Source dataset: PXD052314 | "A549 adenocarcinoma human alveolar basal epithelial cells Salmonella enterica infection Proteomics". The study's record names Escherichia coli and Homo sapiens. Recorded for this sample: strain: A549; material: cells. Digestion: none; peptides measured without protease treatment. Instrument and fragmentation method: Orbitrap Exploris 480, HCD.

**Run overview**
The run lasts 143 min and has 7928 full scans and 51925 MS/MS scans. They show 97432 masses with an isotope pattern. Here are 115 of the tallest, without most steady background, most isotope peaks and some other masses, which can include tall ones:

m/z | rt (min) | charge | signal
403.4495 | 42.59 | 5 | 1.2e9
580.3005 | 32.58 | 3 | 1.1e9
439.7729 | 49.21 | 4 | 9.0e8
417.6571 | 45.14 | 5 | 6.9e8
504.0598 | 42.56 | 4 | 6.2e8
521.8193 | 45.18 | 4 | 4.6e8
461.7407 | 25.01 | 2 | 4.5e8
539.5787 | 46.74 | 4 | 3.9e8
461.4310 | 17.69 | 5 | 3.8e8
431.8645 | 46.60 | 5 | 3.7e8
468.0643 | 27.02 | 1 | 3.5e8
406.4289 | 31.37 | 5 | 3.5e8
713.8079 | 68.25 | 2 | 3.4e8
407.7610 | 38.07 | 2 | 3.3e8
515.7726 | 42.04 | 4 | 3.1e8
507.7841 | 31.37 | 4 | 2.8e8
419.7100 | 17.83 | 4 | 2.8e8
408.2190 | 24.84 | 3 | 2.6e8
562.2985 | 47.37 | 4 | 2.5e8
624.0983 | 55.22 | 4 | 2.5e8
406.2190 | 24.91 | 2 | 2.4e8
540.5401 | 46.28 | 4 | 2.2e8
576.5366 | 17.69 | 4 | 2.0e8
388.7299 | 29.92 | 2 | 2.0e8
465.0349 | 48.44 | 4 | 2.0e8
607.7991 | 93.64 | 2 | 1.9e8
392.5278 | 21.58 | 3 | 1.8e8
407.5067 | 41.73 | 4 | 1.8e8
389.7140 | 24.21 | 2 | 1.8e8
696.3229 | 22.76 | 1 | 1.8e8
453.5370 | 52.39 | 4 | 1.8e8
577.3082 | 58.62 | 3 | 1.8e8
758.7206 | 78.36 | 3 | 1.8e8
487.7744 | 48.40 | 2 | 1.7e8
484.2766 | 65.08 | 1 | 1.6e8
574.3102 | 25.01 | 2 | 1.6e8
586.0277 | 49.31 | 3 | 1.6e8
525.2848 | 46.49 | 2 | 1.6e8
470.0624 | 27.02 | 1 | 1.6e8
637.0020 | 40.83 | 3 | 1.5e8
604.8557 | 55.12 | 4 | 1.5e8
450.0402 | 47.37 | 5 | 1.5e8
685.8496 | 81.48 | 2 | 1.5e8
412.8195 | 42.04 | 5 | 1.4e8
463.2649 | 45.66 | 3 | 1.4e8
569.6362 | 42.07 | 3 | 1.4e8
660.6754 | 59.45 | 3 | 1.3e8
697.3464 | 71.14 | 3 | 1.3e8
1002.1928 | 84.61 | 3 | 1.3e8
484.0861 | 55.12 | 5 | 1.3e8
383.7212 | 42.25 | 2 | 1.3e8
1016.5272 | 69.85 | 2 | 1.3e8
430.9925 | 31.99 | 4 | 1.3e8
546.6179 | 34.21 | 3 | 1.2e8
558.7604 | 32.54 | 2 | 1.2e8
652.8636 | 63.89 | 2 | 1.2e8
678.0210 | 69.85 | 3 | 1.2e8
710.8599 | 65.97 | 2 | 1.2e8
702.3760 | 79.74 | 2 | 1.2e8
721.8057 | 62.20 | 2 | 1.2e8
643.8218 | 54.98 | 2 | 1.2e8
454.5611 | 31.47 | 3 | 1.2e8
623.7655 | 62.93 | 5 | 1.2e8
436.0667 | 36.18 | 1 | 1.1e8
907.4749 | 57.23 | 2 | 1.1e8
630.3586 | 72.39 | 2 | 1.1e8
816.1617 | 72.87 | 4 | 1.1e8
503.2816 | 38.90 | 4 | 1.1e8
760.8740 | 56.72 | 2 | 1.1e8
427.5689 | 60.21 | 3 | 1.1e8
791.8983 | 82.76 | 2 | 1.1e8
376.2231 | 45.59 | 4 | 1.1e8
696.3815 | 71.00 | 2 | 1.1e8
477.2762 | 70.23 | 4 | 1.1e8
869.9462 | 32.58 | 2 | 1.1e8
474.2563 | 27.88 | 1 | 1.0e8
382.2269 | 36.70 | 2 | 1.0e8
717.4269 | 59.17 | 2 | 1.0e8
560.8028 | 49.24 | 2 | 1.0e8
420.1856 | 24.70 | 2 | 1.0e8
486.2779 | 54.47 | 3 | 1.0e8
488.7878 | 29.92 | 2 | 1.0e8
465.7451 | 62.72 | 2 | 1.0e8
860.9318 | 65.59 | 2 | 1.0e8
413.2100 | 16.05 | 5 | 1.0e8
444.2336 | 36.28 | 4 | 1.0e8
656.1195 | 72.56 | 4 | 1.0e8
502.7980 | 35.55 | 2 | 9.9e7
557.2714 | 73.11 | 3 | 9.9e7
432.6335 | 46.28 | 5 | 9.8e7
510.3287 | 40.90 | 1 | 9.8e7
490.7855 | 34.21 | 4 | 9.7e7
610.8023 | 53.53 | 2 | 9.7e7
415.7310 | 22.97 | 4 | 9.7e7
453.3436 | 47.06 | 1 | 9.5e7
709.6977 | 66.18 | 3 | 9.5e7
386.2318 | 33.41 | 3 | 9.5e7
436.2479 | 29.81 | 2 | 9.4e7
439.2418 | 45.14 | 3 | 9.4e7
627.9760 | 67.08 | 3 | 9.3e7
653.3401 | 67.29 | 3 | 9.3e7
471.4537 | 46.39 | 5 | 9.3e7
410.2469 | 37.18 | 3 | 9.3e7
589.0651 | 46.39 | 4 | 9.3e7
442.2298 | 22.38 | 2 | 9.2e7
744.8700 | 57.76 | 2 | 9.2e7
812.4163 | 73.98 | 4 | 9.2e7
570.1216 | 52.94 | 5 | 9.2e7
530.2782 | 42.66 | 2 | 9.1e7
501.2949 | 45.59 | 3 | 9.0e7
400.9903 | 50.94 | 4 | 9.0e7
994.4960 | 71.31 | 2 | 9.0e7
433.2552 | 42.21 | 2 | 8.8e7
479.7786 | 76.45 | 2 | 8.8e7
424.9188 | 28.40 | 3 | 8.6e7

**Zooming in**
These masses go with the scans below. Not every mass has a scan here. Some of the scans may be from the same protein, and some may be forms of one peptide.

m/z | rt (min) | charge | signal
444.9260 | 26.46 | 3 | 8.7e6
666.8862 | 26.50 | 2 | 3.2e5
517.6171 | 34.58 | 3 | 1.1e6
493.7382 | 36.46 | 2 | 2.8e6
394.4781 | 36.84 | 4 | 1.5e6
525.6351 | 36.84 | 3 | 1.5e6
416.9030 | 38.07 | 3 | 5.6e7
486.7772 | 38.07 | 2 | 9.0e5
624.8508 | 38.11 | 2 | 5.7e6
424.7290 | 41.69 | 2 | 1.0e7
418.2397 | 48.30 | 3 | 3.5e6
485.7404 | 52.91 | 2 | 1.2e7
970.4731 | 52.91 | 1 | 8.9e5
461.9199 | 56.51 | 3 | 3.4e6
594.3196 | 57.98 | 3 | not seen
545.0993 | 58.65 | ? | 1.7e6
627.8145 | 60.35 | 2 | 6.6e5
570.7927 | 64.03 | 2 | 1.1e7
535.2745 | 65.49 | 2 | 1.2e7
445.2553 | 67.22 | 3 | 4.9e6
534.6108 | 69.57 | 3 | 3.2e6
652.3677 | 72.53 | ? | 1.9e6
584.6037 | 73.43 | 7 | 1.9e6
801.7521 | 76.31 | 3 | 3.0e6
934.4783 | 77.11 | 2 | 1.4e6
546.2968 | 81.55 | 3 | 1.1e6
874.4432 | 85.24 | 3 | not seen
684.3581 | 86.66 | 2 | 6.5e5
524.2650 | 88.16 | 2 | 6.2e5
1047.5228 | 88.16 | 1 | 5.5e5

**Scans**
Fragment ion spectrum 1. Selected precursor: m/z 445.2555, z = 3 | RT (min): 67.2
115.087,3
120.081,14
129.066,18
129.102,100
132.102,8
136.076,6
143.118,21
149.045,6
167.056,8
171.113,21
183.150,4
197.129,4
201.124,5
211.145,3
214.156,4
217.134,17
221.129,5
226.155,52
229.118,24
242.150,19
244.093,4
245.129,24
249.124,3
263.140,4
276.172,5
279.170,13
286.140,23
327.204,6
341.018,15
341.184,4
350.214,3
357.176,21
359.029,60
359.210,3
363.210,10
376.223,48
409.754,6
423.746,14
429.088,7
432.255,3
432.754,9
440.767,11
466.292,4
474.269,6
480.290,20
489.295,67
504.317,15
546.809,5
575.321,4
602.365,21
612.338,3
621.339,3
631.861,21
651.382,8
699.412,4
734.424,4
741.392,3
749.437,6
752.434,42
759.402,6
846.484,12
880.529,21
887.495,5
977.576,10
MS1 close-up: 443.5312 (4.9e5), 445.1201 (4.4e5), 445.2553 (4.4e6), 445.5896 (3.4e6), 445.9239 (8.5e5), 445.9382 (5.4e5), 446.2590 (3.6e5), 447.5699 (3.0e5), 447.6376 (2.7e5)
Best hit: AGLDPKTFKPFI
Confidence: near certain
From: Proteasome subunit beta type-3 (PSMB3, P49720)
Fragment ions:
ion	m/z
F immonium	120.081
b2	129.066
y1	132.102
internal GL-CO	143.118
internal GL	171.113
internal LD-CO	201.124
a3	214.156
internal PF-CO	217.134
internal TF-CO	221.129
internal PK	226.155
internal LD	229.118
b3	242.150
internal PF	245.129
internal TF	249.124
internal FK	276.172
y2	279.170
internal GLD	286.140
internal PKT	327.204
internal DPK	341.184
b4	357.176
y3	376.223
y7-NH3 2+	432.255
y7 2+	440.767
internal PKTF	474.269
y8-H2O 2+	480.290
y8 2+	489.295
y4	504.317
y9 2+	546.809
internal PKTFK	602.365
y11 2+	631.861
y5	651.382
y6-H2O	734.424
y6	752.434
y7	880.529
y8	977.576

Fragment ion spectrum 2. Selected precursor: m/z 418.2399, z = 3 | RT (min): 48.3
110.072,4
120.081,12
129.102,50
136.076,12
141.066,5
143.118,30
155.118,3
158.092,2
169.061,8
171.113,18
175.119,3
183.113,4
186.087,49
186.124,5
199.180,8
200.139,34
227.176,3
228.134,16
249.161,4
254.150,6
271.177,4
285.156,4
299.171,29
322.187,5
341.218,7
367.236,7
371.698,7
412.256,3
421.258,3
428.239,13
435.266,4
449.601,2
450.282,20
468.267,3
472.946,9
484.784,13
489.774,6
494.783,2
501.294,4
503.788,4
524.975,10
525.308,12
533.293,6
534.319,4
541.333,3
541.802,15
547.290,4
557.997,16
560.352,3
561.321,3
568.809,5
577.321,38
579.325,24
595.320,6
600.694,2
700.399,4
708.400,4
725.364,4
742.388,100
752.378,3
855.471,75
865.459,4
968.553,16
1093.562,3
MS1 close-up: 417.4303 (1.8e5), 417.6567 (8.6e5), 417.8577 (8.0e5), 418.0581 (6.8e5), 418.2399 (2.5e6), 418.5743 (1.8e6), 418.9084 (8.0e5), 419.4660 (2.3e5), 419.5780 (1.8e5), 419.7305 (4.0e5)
Best hit: VANLLYEKRF
Confidence: near certain
From: Proteasome subunit beta type-3 (PSMB3, P49720)
Fragment ions:
ion	m/z
F immonium	120.081
Y immonium	136.076
a2	143.118
internal AN-CO	158.092
b2	171.113
internal AN	186.087
internal LL-CO	199.180
internal NL-CO	200.139
internal LL	227.176
internal NL	228.134
b3	285.156
internal ANL	299.171
y2	322.187
internal NLL	341.218
y5 2+	371.698
internal ANLL	412.256
y6 2+	428.239
y3	450.282
y7 2+	484.784
y8-NH3 2+	533.293
y8 2+	541.802
y9-NH3 2+	568.809
y9 2+	577.321
y4	579.325
y5-NH3	725.364
y5	742.388
y6	855.471
y7	968.553

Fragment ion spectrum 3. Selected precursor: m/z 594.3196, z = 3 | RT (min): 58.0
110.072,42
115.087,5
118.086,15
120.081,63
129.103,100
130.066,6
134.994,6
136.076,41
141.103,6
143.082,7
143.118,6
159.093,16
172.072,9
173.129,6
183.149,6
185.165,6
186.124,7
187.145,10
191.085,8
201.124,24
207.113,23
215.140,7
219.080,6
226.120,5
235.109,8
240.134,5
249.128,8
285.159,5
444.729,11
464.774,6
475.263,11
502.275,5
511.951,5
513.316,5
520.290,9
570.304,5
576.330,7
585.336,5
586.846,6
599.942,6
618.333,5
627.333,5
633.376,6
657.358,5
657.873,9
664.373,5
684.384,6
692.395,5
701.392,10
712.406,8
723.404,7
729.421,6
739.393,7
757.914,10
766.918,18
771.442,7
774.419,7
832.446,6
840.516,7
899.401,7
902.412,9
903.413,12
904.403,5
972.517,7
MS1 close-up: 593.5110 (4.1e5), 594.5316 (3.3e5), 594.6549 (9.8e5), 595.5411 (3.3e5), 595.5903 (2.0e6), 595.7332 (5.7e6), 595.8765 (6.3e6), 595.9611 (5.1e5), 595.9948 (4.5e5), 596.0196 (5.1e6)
Best hit: KEGRQIKPYTLMSMV
Confidence: very likely
From: Proteasome subunit beta type-3 (PSMB3, P49720)
Fragment ions:
ion	m/z
y1	118.086
Y immonium	136.076
b2-H2O	240.134
y2	249.128
b11 2+	657.873
b6	712.406
b12 2+	723.404
b13-H2O 2+	757.914
b13 2+	766.918
b14 2+	832.446
b7	840.516

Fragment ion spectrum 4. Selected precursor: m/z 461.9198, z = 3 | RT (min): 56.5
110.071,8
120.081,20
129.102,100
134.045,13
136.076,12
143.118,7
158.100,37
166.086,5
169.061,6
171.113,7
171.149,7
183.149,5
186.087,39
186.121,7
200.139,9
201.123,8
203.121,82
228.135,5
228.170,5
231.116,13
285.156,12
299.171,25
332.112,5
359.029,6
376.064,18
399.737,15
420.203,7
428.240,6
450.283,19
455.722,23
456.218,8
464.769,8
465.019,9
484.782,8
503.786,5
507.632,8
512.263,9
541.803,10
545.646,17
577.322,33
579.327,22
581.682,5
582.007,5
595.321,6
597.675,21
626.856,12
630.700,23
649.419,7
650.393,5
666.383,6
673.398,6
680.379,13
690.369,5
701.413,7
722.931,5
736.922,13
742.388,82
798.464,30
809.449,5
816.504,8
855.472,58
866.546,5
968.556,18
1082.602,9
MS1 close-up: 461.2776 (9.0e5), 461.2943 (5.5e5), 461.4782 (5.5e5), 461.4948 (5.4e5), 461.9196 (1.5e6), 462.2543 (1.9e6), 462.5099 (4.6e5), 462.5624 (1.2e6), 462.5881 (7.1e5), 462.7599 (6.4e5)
Compared with scan 2, the neutral mass is about 131.04 Da heavier. The peaks in common include scan 2's y4, y5, y6, y6 2+, y7, y7 2+, y8 2+ and y9 2+.
Best hit: MVANLLYEKRF
Confidence: near certain
From: Proteasome subunit beta type-3 (PSMB3, P49720)
Fragment ions:
ion	m/z
F immonium	120.081
Y immonium	136.076
internal VA-CO	143.118
y1	166.086
internal VA	171.113
internal AN	186.087
internal NL-CO	200.139
a2	203.121
internal NL	228.135
b2	231.116
internal VAN	285.156
internal ANL	299.171
y6 2+	428.240
y3	450.283
y7 2+	484.782
y8 2+	541.803
y9 2+	577.322
y4	579.327
y10 2+	626.856
y5	742.388
y6	855.472
y7	968.556
y8	1082.602

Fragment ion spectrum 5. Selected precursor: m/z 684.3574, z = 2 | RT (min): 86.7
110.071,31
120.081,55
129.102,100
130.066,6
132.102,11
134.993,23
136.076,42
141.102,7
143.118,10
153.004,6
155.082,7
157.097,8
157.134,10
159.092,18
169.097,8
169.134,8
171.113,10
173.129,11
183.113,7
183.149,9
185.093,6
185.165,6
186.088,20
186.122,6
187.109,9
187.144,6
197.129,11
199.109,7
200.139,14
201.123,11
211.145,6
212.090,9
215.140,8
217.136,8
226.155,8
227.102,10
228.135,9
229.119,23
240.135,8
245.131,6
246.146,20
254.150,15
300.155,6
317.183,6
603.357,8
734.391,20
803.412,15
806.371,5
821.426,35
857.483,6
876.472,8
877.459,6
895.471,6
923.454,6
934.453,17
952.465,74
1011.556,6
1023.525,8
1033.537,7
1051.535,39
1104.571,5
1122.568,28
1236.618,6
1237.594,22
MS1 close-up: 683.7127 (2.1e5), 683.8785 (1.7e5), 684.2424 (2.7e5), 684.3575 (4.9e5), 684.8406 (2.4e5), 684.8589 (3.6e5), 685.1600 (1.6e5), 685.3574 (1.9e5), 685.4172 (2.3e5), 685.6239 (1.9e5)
Best hit: KPYTLMSMVANL
Confidence: near certain
From: Proteasome subunit beta type-3 (PSMB3, P49720)
Fragment ions:
ion	m/z
y1	132.102
Y immonium	136.076
b2	226.155
y2-H2O	228.135
y2-NH3	229.119
y2	246.146
y3-NH3	300.155
y3	317.183
b5	603.357
b6	734.391
b7-H2O	803.412
b7	821.426
b8-H2O	934.453
b8	952.465
b9	1051.535
b10-H2O	1104.571
b10	1122.568
b11	1236.618

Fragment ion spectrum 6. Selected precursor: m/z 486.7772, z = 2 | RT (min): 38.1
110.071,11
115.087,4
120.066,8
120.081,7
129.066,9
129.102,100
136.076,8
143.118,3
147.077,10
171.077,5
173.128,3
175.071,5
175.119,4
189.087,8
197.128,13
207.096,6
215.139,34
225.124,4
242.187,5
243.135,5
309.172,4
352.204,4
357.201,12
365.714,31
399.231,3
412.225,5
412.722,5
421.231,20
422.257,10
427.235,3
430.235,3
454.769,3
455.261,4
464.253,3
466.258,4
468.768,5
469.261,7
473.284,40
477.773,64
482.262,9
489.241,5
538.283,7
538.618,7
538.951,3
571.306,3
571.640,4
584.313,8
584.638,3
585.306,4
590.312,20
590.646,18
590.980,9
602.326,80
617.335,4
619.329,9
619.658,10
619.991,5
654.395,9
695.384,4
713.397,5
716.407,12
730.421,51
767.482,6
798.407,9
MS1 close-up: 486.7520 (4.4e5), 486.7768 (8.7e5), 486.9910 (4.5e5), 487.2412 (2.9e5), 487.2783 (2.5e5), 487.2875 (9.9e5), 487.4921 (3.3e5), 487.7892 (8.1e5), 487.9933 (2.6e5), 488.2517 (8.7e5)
Best hit: ELKEGRQI
Confidence: near certain
From: Proteasome subunit beta type-3 (PSMB3, P49720)
Fragment ions:
ion	m/z
a2	215.139
b2-H2O	225.124
internal LK	242.187
b2	243.135
b6 2+	357.201
y6 2+	365.714
y3-NH3	399.231
b7-H2O 2+	412.225
b7-NH3 2+	412.722
b7 2+	421.231
y7 2+	422.257
y4	473.284
precursor-H2O 2+	477.773
b4-H2O	482.262
y5-H2O	584.313
y5	602.326
b6-H2O	695.384
b6	713.397
y6	730.421

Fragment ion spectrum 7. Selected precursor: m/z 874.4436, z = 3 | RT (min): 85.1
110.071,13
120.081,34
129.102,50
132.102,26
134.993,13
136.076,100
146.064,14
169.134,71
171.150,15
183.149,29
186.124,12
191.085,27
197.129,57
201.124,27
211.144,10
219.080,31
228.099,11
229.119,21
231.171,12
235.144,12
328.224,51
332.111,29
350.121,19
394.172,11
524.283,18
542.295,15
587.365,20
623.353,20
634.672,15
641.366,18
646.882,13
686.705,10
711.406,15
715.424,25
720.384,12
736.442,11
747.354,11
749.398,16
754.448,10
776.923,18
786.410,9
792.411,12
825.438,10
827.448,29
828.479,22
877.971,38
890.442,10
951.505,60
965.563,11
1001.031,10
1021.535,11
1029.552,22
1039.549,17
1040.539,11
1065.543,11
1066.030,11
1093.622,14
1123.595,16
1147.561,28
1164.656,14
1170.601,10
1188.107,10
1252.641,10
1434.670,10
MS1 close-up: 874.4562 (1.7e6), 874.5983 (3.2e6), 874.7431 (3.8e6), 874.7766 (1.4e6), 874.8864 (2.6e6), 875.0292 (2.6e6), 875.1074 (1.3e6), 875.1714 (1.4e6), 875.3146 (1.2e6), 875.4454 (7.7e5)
Best hit: MSMVANLLYEKRFGPYYTEPVI
Confidence: very likely
From: Proteasome subunit beta type-3 (PSMB3, P49720)
Fragment ions:
ion	m/z
F immonium	120.081
y1	132.102
Y immonium	136.076
a2	191.085
b2	219.080
y2	231.171
y3	328.224
b3-H2O	332.111
b3	350.121
b7	747.354
b13 2+	792.411
b19 2+	1147.561

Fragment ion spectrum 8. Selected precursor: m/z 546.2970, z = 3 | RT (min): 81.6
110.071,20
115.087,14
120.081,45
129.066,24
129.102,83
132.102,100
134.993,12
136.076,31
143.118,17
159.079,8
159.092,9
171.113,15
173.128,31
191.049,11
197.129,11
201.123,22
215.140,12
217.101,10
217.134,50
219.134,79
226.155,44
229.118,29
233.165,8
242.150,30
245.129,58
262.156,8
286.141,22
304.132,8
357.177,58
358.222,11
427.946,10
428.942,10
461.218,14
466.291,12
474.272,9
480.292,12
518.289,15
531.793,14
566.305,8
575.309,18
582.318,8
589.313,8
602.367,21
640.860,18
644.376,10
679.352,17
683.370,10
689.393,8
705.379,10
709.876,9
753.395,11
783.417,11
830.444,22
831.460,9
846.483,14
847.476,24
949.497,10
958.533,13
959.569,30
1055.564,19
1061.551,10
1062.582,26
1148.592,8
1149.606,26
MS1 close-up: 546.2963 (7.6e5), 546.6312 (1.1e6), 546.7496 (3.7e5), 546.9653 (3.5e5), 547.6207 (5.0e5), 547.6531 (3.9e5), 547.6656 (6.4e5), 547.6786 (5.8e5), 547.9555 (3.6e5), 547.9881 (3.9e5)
Relative to scan 1, the neutral mass is about 303.12 Da heavier. Recurring here: scan 1's b2, b3, b4 and y1. Shifted by that mass, divided by the ion's charge: that scan's y3 to 679.352 (y6 here), y6 to 1055.564 (y9 here), y8 2+ to 640.860 (y11 2+ here), y11 2+ to 783.417 (y14 2+ here).
Best hit: AGLDPKTFKPFICSL
Confidence: near certain
From: Proteasome subunit beta type-3 (PSMB3, P49720)
Fragment ions:
ion	m/z
F immonium	120.081
b2	129.066
y1	132.102
y2-H2O	201.123
y2	219.134
b3	242.150
internal GLD	286.141
y3-H2O	304.132
b4	357.177
internal PFIC	461.218
internal PKTF	474.272
b6	582.318
internal PKTFK	602.367
y11 2+	640.860
y6	679.352
b7	683.370
b13 2+	709.876
b14 2+	753.395
y14 2+	783.417
b8	830.444
b9	958.533
y9	1055.564

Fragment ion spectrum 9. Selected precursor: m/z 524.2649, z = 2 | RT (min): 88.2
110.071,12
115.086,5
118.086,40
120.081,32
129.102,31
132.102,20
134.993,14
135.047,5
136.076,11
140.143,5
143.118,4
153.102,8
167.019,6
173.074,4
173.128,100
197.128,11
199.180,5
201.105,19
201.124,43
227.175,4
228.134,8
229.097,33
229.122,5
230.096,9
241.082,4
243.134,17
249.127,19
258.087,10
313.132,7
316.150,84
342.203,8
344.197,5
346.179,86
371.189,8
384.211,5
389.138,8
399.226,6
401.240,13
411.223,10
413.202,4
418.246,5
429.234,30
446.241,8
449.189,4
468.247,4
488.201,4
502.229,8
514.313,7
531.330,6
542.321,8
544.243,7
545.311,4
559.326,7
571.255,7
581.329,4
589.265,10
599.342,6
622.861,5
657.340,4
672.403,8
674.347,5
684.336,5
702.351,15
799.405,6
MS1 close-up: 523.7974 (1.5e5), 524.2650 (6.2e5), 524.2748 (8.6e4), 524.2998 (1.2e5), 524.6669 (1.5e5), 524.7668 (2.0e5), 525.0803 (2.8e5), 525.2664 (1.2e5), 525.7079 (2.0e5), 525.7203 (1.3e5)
Best hit: SLDLIGCPMV
Confidence: near certain
From: Proteasome subunit beta type-3 (PSMB3, P49720)
Fragment ions:
ion	m/z
y1	118.086
a2	173.128
internal LI-CO	199.180
b2	201.124
internal LI	227.175
y2	249.127
b3	316.150
internal LDL	342.203
y3	346.179
internal DLIG	399.226
a4	401.240
b4-H2O	411.223
b4	429.234
y4	449.189
b5	542.321
b6-H2O	581.329
b6	599.342
b7-H2O	684.336
b7	702.351
b8	799.405

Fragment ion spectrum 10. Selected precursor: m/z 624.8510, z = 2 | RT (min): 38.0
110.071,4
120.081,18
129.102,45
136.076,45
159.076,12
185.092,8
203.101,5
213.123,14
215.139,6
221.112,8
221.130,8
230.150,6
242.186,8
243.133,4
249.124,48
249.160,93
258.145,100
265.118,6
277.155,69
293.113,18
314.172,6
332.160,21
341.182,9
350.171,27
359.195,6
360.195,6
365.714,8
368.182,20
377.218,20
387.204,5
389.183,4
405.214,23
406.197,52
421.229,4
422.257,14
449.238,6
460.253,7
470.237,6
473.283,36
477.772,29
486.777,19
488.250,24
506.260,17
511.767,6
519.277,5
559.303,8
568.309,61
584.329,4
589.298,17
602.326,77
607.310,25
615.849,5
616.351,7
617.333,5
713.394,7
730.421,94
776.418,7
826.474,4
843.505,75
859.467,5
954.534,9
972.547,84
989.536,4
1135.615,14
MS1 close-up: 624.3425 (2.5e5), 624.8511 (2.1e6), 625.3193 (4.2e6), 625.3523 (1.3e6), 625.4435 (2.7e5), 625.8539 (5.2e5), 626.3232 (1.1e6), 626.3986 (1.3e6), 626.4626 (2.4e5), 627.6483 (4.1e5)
Relative to scan 6, the neutral mass is about 276.15 Da heavier. Recurring here: scan 6's y4, y5, y6, y6 2+ and y7 2+. Shifted by that mass, divided by the ion's charge: that scan's b2 to 519.277 (b4 here), b6 to 989.536 (b8 here), b7 2+ to 559.303 (b9 2+ here).
Best hit: LYELKEGRQI
Confidence: near certain
From: Proteasome subunit beta type-3 (PSMB3, P49720)
Fragment ions:
ion	m/z
Y immonium	136.076
internal KE-CO	230.150
internal LK	242.186
y2-NH3	243.133
a2	249.160
internal KE	258.145
internal YE-CO	265.118
b2	277.155
internal YE	293.113
y6 2+	365.714
b3	406.197
y7 2+	422.257
y4	473.283
y8-H2O 2+	477.772
y8 2+	486.777
b4	519.277
b9 2+	559.303
y9 2+	568.309
y5	602.326
precursor-H2O 2+	615.849
precursor-H2O 2+ isotope	616.351
y6-NH3	713.394
y6	730.421
b6	776.418
y7-NH3	826.474
y7	843.505
y8-H2O	954.534
y8	972.547
b8	989.536
y9	1135.615

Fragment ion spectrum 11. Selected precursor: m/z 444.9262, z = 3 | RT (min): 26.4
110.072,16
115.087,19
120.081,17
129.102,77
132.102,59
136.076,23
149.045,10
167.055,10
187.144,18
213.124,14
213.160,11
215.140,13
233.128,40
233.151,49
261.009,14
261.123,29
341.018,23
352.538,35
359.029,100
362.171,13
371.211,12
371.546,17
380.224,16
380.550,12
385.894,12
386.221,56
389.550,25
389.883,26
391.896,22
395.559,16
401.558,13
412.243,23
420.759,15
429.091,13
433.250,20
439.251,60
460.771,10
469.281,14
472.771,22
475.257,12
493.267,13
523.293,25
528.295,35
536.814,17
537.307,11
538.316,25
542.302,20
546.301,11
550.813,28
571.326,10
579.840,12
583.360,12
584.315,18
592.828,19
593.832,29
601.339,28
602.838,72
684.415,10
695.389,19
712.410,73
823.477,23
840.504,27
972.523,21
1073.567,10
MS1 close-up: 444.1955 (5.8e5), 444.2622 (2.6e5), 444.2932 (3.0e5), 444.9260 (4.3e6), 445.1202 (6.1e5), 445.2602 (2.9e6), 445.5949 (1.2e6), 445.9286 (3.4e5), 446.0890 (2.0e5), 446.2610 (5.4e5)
Best hit: KEGRQIKPYTL
Confidence: near certain
From: Proteasome subunit beta type-3 (PSMB3, P49720)
Fragment ions:
ion	m/z
y1	132.102
Y immonium	136.076
y2-H2O	215.140
internal PY-CO	233.128
y2	233.151
internal PY	261.123
internal PYT	362.171
b7-NH3 2+	412.243
b7 2+	420.759
precursor-NH3 3+	439.251
b8-NH3 2+	460.771
b8 2+	469.281
y4-H2O	475.257
y4	493.267
y9 2+	538.316
b9-NH3 2+	542.302
b9 2+	550.813
b10-NH3 2+	592.828
y10-H2O 2+	593.832
b10 2+	601.339
y10 2+	602.838
a6	684.415
b6-NH3	695.389
b6	712.410
b7-NH3	823.477
b7	840.504

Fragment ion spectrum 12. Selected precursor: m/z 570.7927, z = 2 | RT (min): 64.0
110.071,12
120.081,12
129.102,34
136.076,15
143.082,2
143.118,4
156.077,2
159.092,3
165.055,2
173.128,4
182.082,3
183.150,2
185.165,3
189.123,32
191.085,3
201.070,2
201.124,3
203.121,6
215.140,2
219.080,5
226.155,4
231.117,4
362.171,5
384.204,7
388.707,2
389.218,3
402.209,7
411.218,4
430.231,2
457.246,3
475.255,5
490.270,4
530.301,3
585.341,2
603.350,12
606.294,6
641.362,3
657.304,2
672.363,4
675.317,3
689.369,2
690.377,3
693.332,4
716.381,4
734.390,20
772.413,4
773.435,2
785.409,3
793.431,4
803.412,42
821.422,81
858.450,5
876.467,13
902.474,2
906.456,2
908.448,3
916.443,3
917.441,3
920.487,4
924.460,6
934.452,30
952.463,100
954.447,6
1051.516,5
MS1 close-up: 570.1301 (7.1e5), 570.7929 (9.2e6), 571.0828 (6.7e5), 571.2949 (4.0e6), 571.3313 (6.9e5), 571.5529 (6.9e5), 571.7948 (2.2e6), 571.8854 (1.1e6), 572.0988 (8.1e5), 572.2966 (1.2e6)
Compared with scan 5, this peptide measures about 227.13 Da lighter. Shared peaks include that scan's b2, b5, b6, b7 and b8.
Best hit: KPYTLMSMVA
Confidence: near certain
From: Proteasome subunit beta type-3 (PSMB3, P49720)
Fragment ions:
ion	m/z
Y immonium	136.076
y2	189.123
internal MS-CO	191.085
internal MS-H2O	201.070
internal MV-CO	203.121
internal TL	215.140
internal MS	219.080
b2	226.155
internal MV	231.117
internal PYT	362.171
b3	389.218
b7-H2O 2+	402.209
b7 2+	411.218
internal PYTL	475.255
b4	490.270
b5-H2O	585.341
b5	603.350
internal PYTLM	606.294
internal PYTLMS	693.332
b6-H2O	716.381
b6	734.390
a7	793.431
b7-H2O	803.412
b7	821.422
b8-H2O	934.452
b8	952.463

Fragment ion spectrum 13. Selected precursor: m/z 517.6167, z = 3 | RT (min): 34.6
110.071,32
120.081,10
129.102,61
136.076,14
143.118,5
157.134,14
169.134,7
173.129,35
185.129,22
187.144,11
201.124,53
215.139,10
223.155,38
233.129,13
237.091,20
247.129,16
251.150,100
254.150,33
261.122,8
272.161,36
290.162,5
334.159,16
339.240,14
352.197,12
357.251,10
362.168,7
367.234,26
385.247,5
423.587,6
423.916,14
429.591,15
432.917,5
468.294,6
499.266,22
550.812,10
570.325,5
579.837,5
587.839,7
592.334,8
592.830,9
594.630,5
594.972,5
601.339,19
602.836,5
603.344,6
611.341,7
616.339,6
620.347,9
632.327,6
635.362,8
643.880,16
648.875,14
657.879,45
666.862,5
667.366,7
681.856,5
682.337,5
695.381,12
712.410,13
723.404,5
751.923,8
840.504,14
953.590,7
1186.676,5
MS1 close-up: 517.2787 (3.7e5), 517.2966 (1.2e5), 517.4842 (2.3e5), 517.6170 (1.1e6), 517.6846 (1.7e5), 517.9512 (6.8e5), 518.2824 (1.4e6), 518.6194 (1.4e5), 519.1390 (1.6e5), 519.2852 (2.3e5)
Relative to scan 11, this peptide measures about 218.07 Da heavier. The peaks in common include scan 11's b6, b7, b9 2+ and b10 2+.
Best hit: KEGRQIKPYTLMS
Confidence: near certain
From: Proteasome subunit beta type-3 (PSMB3, P49720)
Fragment ions:
ion	m/z
Y immonium	136.076
y2	237.091
b9 2+	550.812
b10-H2O 2+	592.334
b10-NH3 2+	592.830
b10 2+	601.339
b11-H2O 2+	648.875
b11 2+	657.879
b6-NH3	695.381
b6	712.410
b12 2+	723.404
b7	840.504

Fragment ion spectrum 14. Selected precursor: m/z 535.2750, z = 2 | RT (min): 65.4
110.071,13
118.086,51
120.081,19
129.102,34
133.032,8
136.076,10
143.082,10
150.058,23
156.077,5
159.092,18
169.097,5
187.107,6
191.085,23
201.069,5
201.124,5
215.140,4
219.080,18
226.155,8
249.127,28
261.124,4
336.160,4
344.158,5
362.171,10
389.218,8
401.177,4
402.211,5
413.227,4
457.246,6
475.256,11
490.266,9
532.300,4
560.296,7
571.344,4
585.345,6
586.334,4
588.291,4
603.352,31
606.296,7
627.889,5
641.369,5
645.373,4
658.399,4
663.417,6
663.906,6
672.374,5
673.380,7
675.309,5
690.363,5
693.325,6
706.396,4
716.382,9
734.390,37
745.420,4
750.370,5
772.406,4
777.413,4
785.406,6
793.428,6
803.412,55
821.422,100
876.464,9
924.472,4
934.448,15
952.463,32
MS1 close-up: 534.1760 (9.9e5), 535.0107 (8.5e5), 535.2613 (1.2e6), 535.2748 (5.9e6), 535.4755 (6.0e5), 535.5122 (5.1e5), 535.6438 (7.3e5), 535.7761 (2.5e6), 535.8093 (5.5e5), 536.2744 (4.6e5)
Relative to scan 12, this peptide measures about 71.04 Da lighter. Recurring here: that scan's b2, b3, b4, b5, b6, b7 and b8. Moved by the same mass: scan 12's y2 to 118.086 (y1 here).
Best hit: KPYTLMSMV
Confidence: near certain
From: Proteasome subunit beta type-3 (PSMB3, P49720)
Fragment ions:
ion	m/z
y1	118.086
Y immonium	136.076
internal MS-CO	191.085
internal MS-H2O	201.069
internal TL	215.140
internal MS	219.080
b2	226.155
y2	249.127
internal PY	261.124
y3	336.160
internal PYT-H2O	344.158
internal PYT	362.171
b3	389.218
b7-H2O 2+	402.211
internal PYTL	475.256
b4	490.266
b5-H2O	585.345
b5	603.352
internal PYTLM	606.296
internal PYTLMS	693.325
a6	706.396
b6-H2O	716.382
b6	734.390
a7	793.428
b7-H2O	803.412
b7	821.422
a8	924.472
b8-H2O	934.448
b8	952.463

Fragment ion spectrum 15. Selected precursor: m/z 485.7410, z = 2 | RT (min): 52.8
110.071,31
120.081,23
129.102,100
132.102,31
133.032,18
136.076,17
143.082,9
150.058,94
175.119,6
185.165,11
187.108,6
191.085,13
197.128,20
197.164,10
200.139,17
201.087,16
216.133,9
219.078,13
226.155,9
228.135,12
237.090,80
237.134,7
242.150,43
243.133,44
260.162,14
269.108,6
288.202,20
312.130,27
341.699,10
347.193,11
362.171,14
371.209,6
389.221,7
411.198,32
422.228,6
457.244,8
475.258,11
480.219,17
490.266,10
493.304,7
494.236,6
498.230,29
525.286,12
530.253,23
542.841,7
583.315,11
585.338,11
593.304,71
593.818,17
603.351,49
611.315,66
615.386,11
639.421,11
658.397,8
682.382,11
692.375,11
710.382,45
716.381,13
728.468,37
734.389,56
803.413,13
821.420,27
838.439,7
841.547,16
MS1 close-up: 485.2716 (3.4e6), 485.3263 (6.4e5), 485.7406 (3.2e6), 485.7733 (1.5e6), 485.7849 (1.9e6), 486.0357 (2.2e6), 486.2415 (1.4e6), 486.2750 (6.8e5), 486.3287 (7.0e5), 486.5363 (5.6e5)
Relative to scan 14, the neutral mass is about 99.07 Da lighter. Shared peaks include scan 14's b2, b3, b4, b5, b6 and b7. Moved by the same mass: that scan's y2 to 150.058 (y1 here), y3 to 237.090 (y2 here).
Best hit: KPYTLMSM
Confidence: near certain
From: Proteasome subunit beta type-3 (PSMB3, P49720)
Fragment ions:
ion	m/z
Y immonium	136.076
y1	150.058
y2-H2O	219.078
b2	226.155
y2	237.090
internal PYT	362.171
b3-H2O	371.209
b3	389.221
internal PYTL	475.258
b4	490.266
b5-H2O	585.338
b5	603.351
b6-H2O	716.381
b6	734.389
b7-H2O	803.413
b7	821.420

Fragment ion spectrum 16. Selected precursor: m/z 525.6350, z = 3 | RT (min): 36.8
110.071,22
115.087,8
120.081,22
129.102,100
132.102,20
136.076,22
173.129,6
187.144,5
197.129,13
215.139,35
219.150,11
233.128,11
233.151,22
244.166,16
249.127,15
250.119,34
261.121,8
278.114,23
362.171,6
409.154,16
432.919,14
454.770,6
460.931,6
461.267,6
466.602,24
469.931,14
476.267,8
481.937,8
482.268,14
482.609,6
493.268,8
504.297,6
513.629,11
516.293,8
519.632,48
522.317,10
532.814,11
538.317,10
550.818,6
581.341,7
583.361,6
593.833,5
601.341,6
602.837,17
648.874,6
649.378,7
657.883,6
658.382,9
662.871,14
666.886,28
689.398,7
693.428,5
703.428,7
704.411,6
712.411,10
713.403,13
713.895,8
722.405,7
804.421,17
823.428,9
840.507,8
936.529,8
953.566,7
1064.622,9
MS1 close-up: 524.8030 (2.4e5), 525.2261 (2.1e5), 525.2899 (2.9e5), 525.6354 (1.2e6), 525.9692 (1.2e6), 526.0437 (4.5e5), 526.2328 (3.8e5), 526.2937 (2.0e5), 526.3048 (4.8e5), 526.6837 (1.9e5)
Compared with scan 11, this peptide measures about 242.13 Da heavier. The peaks in common include scan 11's y1, y2, y4, y9 2+ and y10 2+. Moved by the same mass, divided by the ion's charge: that scan's b10 2+ to 722.405 (b12 2+ here).
Best hit: ELKEGRQIKPYTL
Confidence: near certain
From: Proteasome subunit beta type-3 (PSMB3, P49720)
Fragment ions:
ion	m/z
y1	132.102
Y immonium	136.076
a2	215.139
y2	233.151
internal PYT	362.171
b4-H2O	482.268
y4	493.268
precursor-H2O 3+	519.632
b9-H2O 2+	532.814
y9 2+	538.317
b10-H2O 2+	581.341
y10-H2O 2+	593.833
y10 2+	602.837
y11-H2O 2+	657.883
y11-NH3 2+	658.382
b11-H2O 2+	662.871
y11 2+	666.886
b6	713.403
b12-NH3 2+	713.895
b12 2+	722.405
b8-H2O	936.529
b9-H2O	1064.622

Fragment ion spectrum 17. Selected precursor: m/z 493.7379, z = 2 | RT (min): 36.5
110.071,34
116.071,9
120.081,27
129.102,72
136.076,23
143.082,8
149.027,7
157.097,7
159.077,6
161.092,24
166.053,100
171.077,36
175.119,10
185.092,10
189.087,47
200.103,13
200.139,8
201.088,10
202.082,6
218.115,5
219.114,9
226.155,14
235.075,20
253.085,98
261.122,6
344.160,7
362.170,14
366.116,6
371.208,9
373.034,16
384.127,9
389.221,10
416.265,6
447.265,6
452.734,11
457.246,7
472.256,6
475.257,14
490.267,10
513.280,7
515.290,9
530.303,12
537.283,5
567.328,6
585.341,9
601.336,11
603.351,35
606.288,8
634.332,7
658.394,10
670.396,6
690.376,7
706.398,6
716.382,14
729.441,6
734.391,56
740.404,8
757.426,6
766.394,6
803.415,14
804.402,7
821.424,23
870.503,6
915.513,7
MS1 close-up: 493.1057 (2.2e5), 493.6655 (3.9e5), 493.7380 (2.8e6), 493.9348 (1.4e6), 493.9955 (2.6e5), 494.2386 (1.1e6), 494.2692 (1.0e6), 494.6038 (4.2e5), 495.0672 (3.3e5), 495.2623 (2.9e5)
Compared with scan 15, this peptide measures about 15.99 Da heavier. The peaks in common include that scan's b2, b3, b4, b5, b6 and b7. Moved by the same mass: that scan's y1 to 166.053, y2 to 253.085.
Best hit: KPYTLMSM[Oxidation]
Confidence: near certain
From: Proteasome subunit beta type-3 (PSMB3, P49720)
Fragment ions:
ion	m/z
Y immonium	136.076
y1	166.053
y2-CH4SO	189.087
b2	226.155
y2-H2O	235.075
y2	253.085
internal PY	261.122
internal PYT-H2O	344.160
internal PYT	362.170
y3-H2O	366.116
b3-H2O	371.208
y3	384.127
b3	389.221
b4-H2O	472.256
internal PYTL	475.257
b4	490.267
b5-H2O	585.341
b5	603.351
a6	706.398
b6-H2O	716.382
b6	734.391
b7-H2O	803.415
b7-NH3	804.402
b7	821.424

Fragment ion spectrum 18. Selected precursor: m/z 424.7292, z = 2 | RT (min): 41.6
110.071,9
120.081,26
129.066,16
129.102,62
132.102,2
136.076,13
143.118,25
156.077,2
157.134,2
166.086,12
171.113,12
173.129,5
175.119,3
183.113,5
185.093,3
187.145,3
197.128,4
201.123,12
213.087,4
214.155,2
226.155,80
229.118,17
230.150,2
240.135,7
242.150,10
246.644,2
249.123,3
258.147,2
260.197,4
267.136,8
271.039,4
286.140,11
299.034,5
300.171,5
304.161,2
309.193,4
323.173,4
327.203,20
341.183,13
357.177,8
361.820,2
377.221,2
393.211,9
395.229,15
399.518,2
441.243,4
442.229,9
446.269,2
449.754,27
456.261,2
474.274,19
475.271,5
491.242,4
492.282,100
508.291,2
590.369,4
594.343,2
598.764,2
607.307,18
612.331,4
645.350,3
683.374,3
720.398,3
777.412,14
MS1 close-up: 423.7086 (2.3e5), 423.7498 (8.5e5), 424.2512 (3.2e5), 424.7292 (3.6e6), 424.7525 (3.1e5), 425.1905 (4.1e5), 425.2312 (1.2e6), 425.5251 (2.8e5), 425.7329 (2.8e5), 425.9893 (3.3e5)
Against scan 1, the neutral mass is about 485.30 Da lighter. Shared peaks include that scan's b2, b3 and b4. Shifted by that mass, divided by the ion's charge: scan 1's y5 to 166.086 (y1 here), y6 to 267.136 (y2 here), y7 to 395.229 (y3 here), y8 to 492.282 (y4 here), y8 2+ to 246.644 (y4 2+ here).
Best hit: AGLDPKTF
Confidence: near certain
From: Proteasome subunit beta type-3 (PSMB3, P49720)
Fragment ions:
ion	m/z
F immonium	120.081
b2	129.066
y1	166.086
a3	214.155
b3	242.150
y4 2+	246.644
y2-H2O	249.123
y2	267.136
internal GLD	286.140
y5 2+	304.161
internal PKT-H2O	309.193
internal PKT	327.203
internal DPK	341.183
b4	357.177
y3-H2O	377.221
y3	395.229
internal DPKT	442.229
y4-H2O	474.274
y4	492.282
y5	607.307
b7	683.374
y6	720.398
y7	777.412

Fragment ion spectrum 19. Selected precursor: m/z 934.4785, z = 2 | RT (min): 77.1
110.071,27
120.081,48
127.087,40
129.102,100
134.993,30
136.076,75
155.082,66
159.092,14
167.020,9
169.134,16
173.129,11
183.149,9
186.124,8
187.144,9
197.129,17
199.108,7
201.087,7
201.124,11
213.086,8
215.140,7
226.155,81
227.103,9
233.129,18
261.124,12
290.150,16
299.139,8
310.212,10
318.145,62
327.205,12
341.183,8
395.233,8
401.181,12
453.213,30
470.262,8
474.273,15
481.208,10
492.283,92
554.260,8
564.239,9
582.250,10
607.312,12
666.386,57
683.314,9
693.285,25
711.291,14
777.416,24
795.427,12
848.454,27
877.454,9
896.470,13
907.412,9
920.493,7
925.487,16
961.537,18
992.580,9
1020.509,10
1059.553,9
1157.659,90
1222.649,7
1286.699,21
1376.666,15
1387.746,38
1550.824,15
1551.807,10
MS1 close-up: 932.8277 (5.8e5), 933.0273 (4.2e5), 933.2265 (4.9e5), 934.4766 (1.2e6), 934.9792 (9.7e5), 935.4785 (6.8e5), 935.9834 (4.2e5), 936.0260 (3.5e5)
Against scan 18, the neutral mass is about 1019.50 Da heavier. Recurring here: scan 18's y3, y4, y5 and y7. Shifted by that mass: that scan's b4 to 1376.666 (b13 here).
Best hit: GPYYTEPVIAGLDPKTF
Confidence: near certain
From: Proteasome subunit beta type-3 (PSMB3, P49720)
Fragment ions:
ion	m/z
F immonium	120.081
a2	127.087
Y immonium	136.076
b2	155.082
internal PV-CO	169.134
internal PV	197.129
internal EP-CO	199.108
internal DP	213.086
internal PK	226.155
internal EP	227.103
internal PY-CO	233.129
internal PY	261.124
a3	290.150
internal PVI	310.212
b3	318.145
internal PKT	327.205
internal DPK	341.183
y3	395.233
a4	453.213
y4-H2O	474.273
b4	481.208
y4	492.283
a5	554.260
b5-H2O	564.239
b5	582.250
y5	607.312
b6-H2O	693.285
b6	711.291
y7	777.416
y8	848.454
b8	907.412
precursor-H2O 2+	925.487
y9	961.537
b9	1020.509
y11	1157.659
y12	1286.699
b13	1376.666
y13	1387.746
y14	1550.824

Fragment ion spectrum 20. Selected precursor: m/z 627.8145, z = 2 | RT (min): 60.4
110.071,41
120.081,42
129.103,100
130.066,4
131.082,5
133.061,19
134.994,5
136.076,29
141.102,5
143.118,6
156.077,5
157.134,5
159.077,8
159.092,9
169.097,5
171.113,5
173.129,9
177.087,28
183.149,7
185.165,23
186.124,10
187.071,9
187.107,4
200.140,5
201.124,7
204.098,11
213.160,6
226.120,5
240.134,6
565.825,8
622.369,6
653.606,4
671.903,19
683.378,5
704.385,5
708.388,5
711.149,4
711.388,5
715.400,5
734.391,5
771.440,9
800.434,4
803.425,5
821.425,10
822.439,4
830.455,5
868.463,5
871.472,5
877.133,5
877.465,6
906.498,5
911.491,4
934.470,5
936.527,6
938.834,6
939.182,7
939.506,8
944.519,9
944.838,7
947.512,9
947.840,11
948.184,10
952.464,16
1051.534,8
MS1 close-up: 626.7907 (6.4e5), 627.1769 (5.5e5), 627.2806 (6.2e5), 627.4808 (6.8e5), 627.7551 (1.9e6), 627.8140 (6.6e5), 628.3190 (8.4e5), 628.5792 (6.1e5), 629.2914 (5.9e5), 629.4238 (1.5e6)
Relative to scan 5, the neutral mass is about 113.09 Da lighter. Shared peaks include that scan's b6, b7, b8 and b9. Moved by the same mass: that scan's y2 to 133.061 (y1 here), y3 to 204.098 (y2 here).
Best hit: KPYTLMSMVAN
Confidence: near certain
From: Proteasome subunit beta type-3 (PSMB3, P49720)
Fragment ions:
ion	m/z
y1	133.061
Y immonium	136.076
y2-NH3	187.071
y2	204.098
b6	734.391
b7	821.425
b8	952.464
b9	1051.534

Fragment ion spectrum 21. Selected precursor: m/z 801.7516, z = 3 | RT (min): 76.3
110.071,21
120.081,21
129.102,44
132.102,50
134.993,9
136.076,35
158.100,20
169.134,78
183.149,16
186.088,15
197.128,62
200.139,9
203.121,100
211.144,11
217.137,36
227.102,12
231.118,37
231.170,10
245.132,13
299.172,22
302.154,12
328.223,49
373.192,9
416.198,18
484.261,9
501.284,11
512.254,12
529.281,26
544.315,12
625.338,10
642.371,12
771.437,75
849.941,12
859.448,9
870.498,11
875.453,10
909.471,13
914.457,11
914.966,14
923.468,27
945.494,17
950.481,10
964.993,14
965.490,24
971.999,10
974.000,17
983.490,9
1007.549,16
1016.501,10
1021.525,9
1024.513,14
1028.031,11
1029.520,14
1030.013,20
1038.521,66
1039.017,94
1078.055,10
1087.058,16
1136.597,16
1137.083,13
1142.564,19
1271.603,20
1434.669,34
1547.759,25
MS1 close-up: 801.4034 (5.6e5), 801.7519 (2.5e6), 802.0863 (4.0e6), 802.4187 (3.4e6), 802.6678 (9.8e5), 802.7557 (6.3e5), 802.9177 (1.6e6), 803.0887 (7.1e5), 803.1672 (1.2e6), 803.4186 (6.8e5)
Relative to scan 7, this peptide measures about 218.08 Da lighter. The peaks in common include that scan's y1, y2 and y3. Shifted by that mass: that scan's b7 to 529.281 (b5 here).
Best hit: MVANLLYEKRFGPYYTEPVI
Confidence: near certain
From: Proteasome subunit beta type-3 (PSMB3, P49720)
Fragment ions:
ion	m/z
F immonium	120.081
y1	132.102
Y immonium	136.076
internal PV-CO	169.134
internal AN	186.088
internal PV	197.128
a2	203.121
internal EP	227.102
b2	231.118
y2	231.170
internal ANL	299.172
b3	302.154
y3	328.223
b4	416.198
a5	501.284
b5-NH3	512.254
b5	529.281
b6-NH3	625.338
b6	642.371
b15-H2O 2+	914.457
b15-NH3 2+	914.966
b15 2+	923.468
b16-H2O 2+	964.993
b16-NH3 2+	965.490
b16 2+	974.000
b17-H2O 2+	1029.520
b17-NH3 2+	1030.013
y9	1038.521
b18-H2O 2+	1078.055
b18 2+	1087.058
b19 2+	1136.597

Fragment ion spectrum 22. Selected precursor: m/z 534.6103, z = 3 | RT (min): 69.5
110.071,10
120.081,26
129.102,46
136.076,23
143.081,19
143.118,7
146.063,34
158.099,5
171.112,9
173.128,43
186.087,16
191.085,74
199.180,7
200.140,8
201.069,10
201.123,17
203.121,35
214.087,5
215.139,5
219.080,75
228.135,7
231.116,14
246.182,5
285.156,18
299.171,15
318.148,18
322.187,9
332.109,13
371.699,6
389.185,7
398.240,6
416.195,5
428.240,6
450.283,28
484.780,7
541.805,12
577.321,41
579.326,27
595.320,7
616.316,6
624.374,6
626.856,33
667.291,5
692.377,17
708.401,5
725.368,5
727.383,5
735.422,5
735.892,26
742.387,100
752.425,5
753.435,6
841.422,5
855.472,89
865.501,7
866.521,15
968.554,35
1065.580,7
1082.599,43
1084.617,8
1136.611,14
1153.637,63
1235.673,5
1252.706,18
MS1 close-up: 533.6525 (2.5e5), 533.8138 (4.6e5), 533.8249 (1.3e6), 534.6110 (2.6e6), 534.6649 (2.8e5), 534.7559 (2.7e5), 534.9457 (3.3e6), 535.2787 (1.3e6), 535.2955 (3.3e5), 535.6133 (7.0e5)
Compared with scan 4, this peptide measures about 218.07 Da heavier. Recurring here: that scan's y6, y6 2+, y7, y7 2+, y8, y8 2+, y9 2+ and y10 2+.
Best hit: MSMVANLLYEKRF
Confidence: near certain
From: Proteasome subunit beta type-3 (PSMB3, P49720)
Fragment ions:
ion	m/z
F immonium	120.081
Y immonium	136.076
internal VA-CO	143.118
internal VA	171.112
internal AN	186.087
a2	191.085
internal NL-CO	200.140
b2-H2O	201.069
internal MV-CO	203.121
b2	219.080
internal NL	228.135
internal MV	231.116
internal VAN	285.156
internal ANL	299.171
internal SMV	318.148
y2	322.187
b3-H2O	332.109
y5 2+	371.699
internal SMVA	389.185
internal VANL	398.240
internal MVAN	416.195
y6 2+	428.240
y3	450.283
y7 2+	484.780
y8 2+	541.805
y9 2+	577.321
y4	579.326
y10 2+	626.856
y11 2+	692.377
y5-NH3	725.368
y12-NH3 2+	727.383
y12 2+	735.892
y5	742.387
y6	855.472
y7	968.554
y8-NH3	1065.580
y8	1082.599
y9-NH3	1136.611
y9	1153.637
y10-NH3	1235.673
y10	1252.706

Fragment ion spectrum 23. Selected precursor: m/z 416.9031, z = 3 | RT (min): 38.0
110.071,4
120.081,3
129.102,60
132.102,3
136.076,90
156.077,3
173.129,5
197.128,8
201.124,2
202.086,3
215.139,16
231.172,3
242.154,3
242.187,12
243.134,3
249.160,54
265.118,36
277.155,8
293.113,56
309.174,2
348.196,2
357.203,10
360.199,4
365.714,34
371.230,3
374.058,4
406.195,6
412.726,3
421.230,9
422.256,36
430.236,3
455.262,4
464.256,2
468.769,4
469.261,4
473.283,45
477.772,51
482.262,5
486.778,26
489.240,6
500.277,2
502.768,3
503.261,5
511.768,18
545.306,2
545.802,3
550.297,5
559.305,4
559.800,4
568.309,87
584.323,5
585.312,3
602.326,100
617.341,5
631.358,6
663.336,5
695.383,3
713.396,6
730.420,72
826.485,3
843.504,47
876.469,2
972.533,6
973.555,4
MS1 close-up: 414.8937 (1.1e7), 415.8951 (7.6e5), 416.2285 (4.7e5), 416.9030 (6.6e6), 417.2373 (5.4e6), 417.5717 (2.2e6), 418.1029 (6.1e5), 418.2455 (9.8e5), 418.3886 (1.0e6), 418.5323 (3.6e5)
The same neutral mass as scan 10, in a different charge state and at about the same time. Shared peaks include scan 10's y4, y5, y6, y6 2+, y7, y7 2+, y8 2+ and y9 2+.
Best hit: LYELKEGRQI
Confidence: near certain
From: Proteasome subunit beta type-3 (PSMB3, P49720)
Fragment ions:
ion	m/z
y1	132.102
Y immonium	136.076
internal LK	242.187
y2-NH3	243.134
a2	249.160
internal YE-CO	265.118
b2	277.155
internal YE	293.113
y6-NH3 2+	357.203
y6 2+	365.714
internal ELK	371.230
b3	406.195
y7 2+	422.256
y4	473.283
y8-H2O 2+	477.772
y8 2+	486.778
b9-H2O 2+	550.297
b9 2+	559.305
y9-NH3 2+	559.800
y9 2+	568.309
y5	602.326
y6-NH3	713.396
y6	730.420
y7-NH3	826.485
y7	843.504

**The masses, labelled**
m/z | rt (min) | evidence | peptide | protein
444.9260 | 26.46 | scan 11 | KEGRQIKPYTL | PSMB3
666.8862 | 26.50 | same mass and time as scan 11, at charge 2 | KEGRQIKPYTL | PSMB3
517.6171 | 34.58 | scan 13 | KEGRQIKPYTLMS | PSMB3
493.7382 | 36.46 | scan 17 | KPYTLMSM[Oxidation] | PSMB3
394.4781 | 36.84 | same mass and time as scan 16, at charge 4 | ELKEGRQIKPYTL | PSMB3
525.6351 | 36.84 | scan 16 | ELKEGRQIKPYTL | PSMB3
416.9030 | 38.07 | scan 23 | LYELKEGRQI | PSMB3
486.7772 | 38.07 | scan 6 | ELKEGRQI | PSMB3
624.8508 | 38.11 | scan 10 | LYELKEGRQI | PSMB3
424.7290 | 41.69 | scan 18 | AGLDPKTF | PSMB3
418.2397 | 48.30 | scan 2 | VANLLYEKRF | PSMB3
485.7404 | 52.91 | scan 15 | KPYTLMSM | PSMB3
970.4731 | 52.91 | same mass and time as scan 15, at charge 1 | KPYTLMSM | PSMB3
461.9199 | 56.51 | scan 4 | MVANLLYEKRF | PSMB3
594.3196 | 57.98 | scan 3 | KEGRQIKPYTLMSMV | PSMB3
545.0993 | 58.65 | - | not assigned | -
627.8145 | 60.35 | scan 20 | KPYTLMSMVAN | PSMB3
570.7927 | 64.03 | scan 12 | KPYTLMSMVA | PSMB3
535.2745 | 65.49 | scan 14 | KPYTLMSMV | PSMB3
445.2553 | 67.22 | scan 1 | AGLDPKTFKPFI | PSMB3
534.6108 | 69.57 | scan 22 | MSMVANLLYEKRF | PSMB3
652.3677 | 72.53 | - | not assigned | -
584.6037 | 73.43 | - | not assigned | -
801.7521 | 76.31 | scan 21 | MVANLLYEKRFGPYYTEPVI | PSMB3
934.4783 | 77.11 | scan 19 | GPYYTEPVIAGLDPKTF | PSMB3
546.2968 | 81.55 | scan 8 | AGLDPKTFKPFICSL | PSMB3
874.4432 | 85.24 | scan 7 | MSMVANLLYEKRFGPYYTEPVI | PSMB3
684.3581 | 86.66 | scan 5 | KPYTLMSMVANL | PSMB3
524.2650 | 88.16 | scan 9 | SLDLIGCPMV | PSMB3
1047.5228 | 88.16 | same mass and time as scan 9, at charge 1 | SLDLIGCPMV | PSMB3

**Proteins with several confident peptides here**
- Scans 1, 2, 3, 4, 5, 6, 7, 8, 9, 10, 11, 12, 13, 14, 15, 16, 17, 18, 19, 20, 21, 22 and 23: 21 peptides of Proteasome subunit beta type-3 (PSMB3, P49720). These scans cover residues 73-132 of its 205 residues.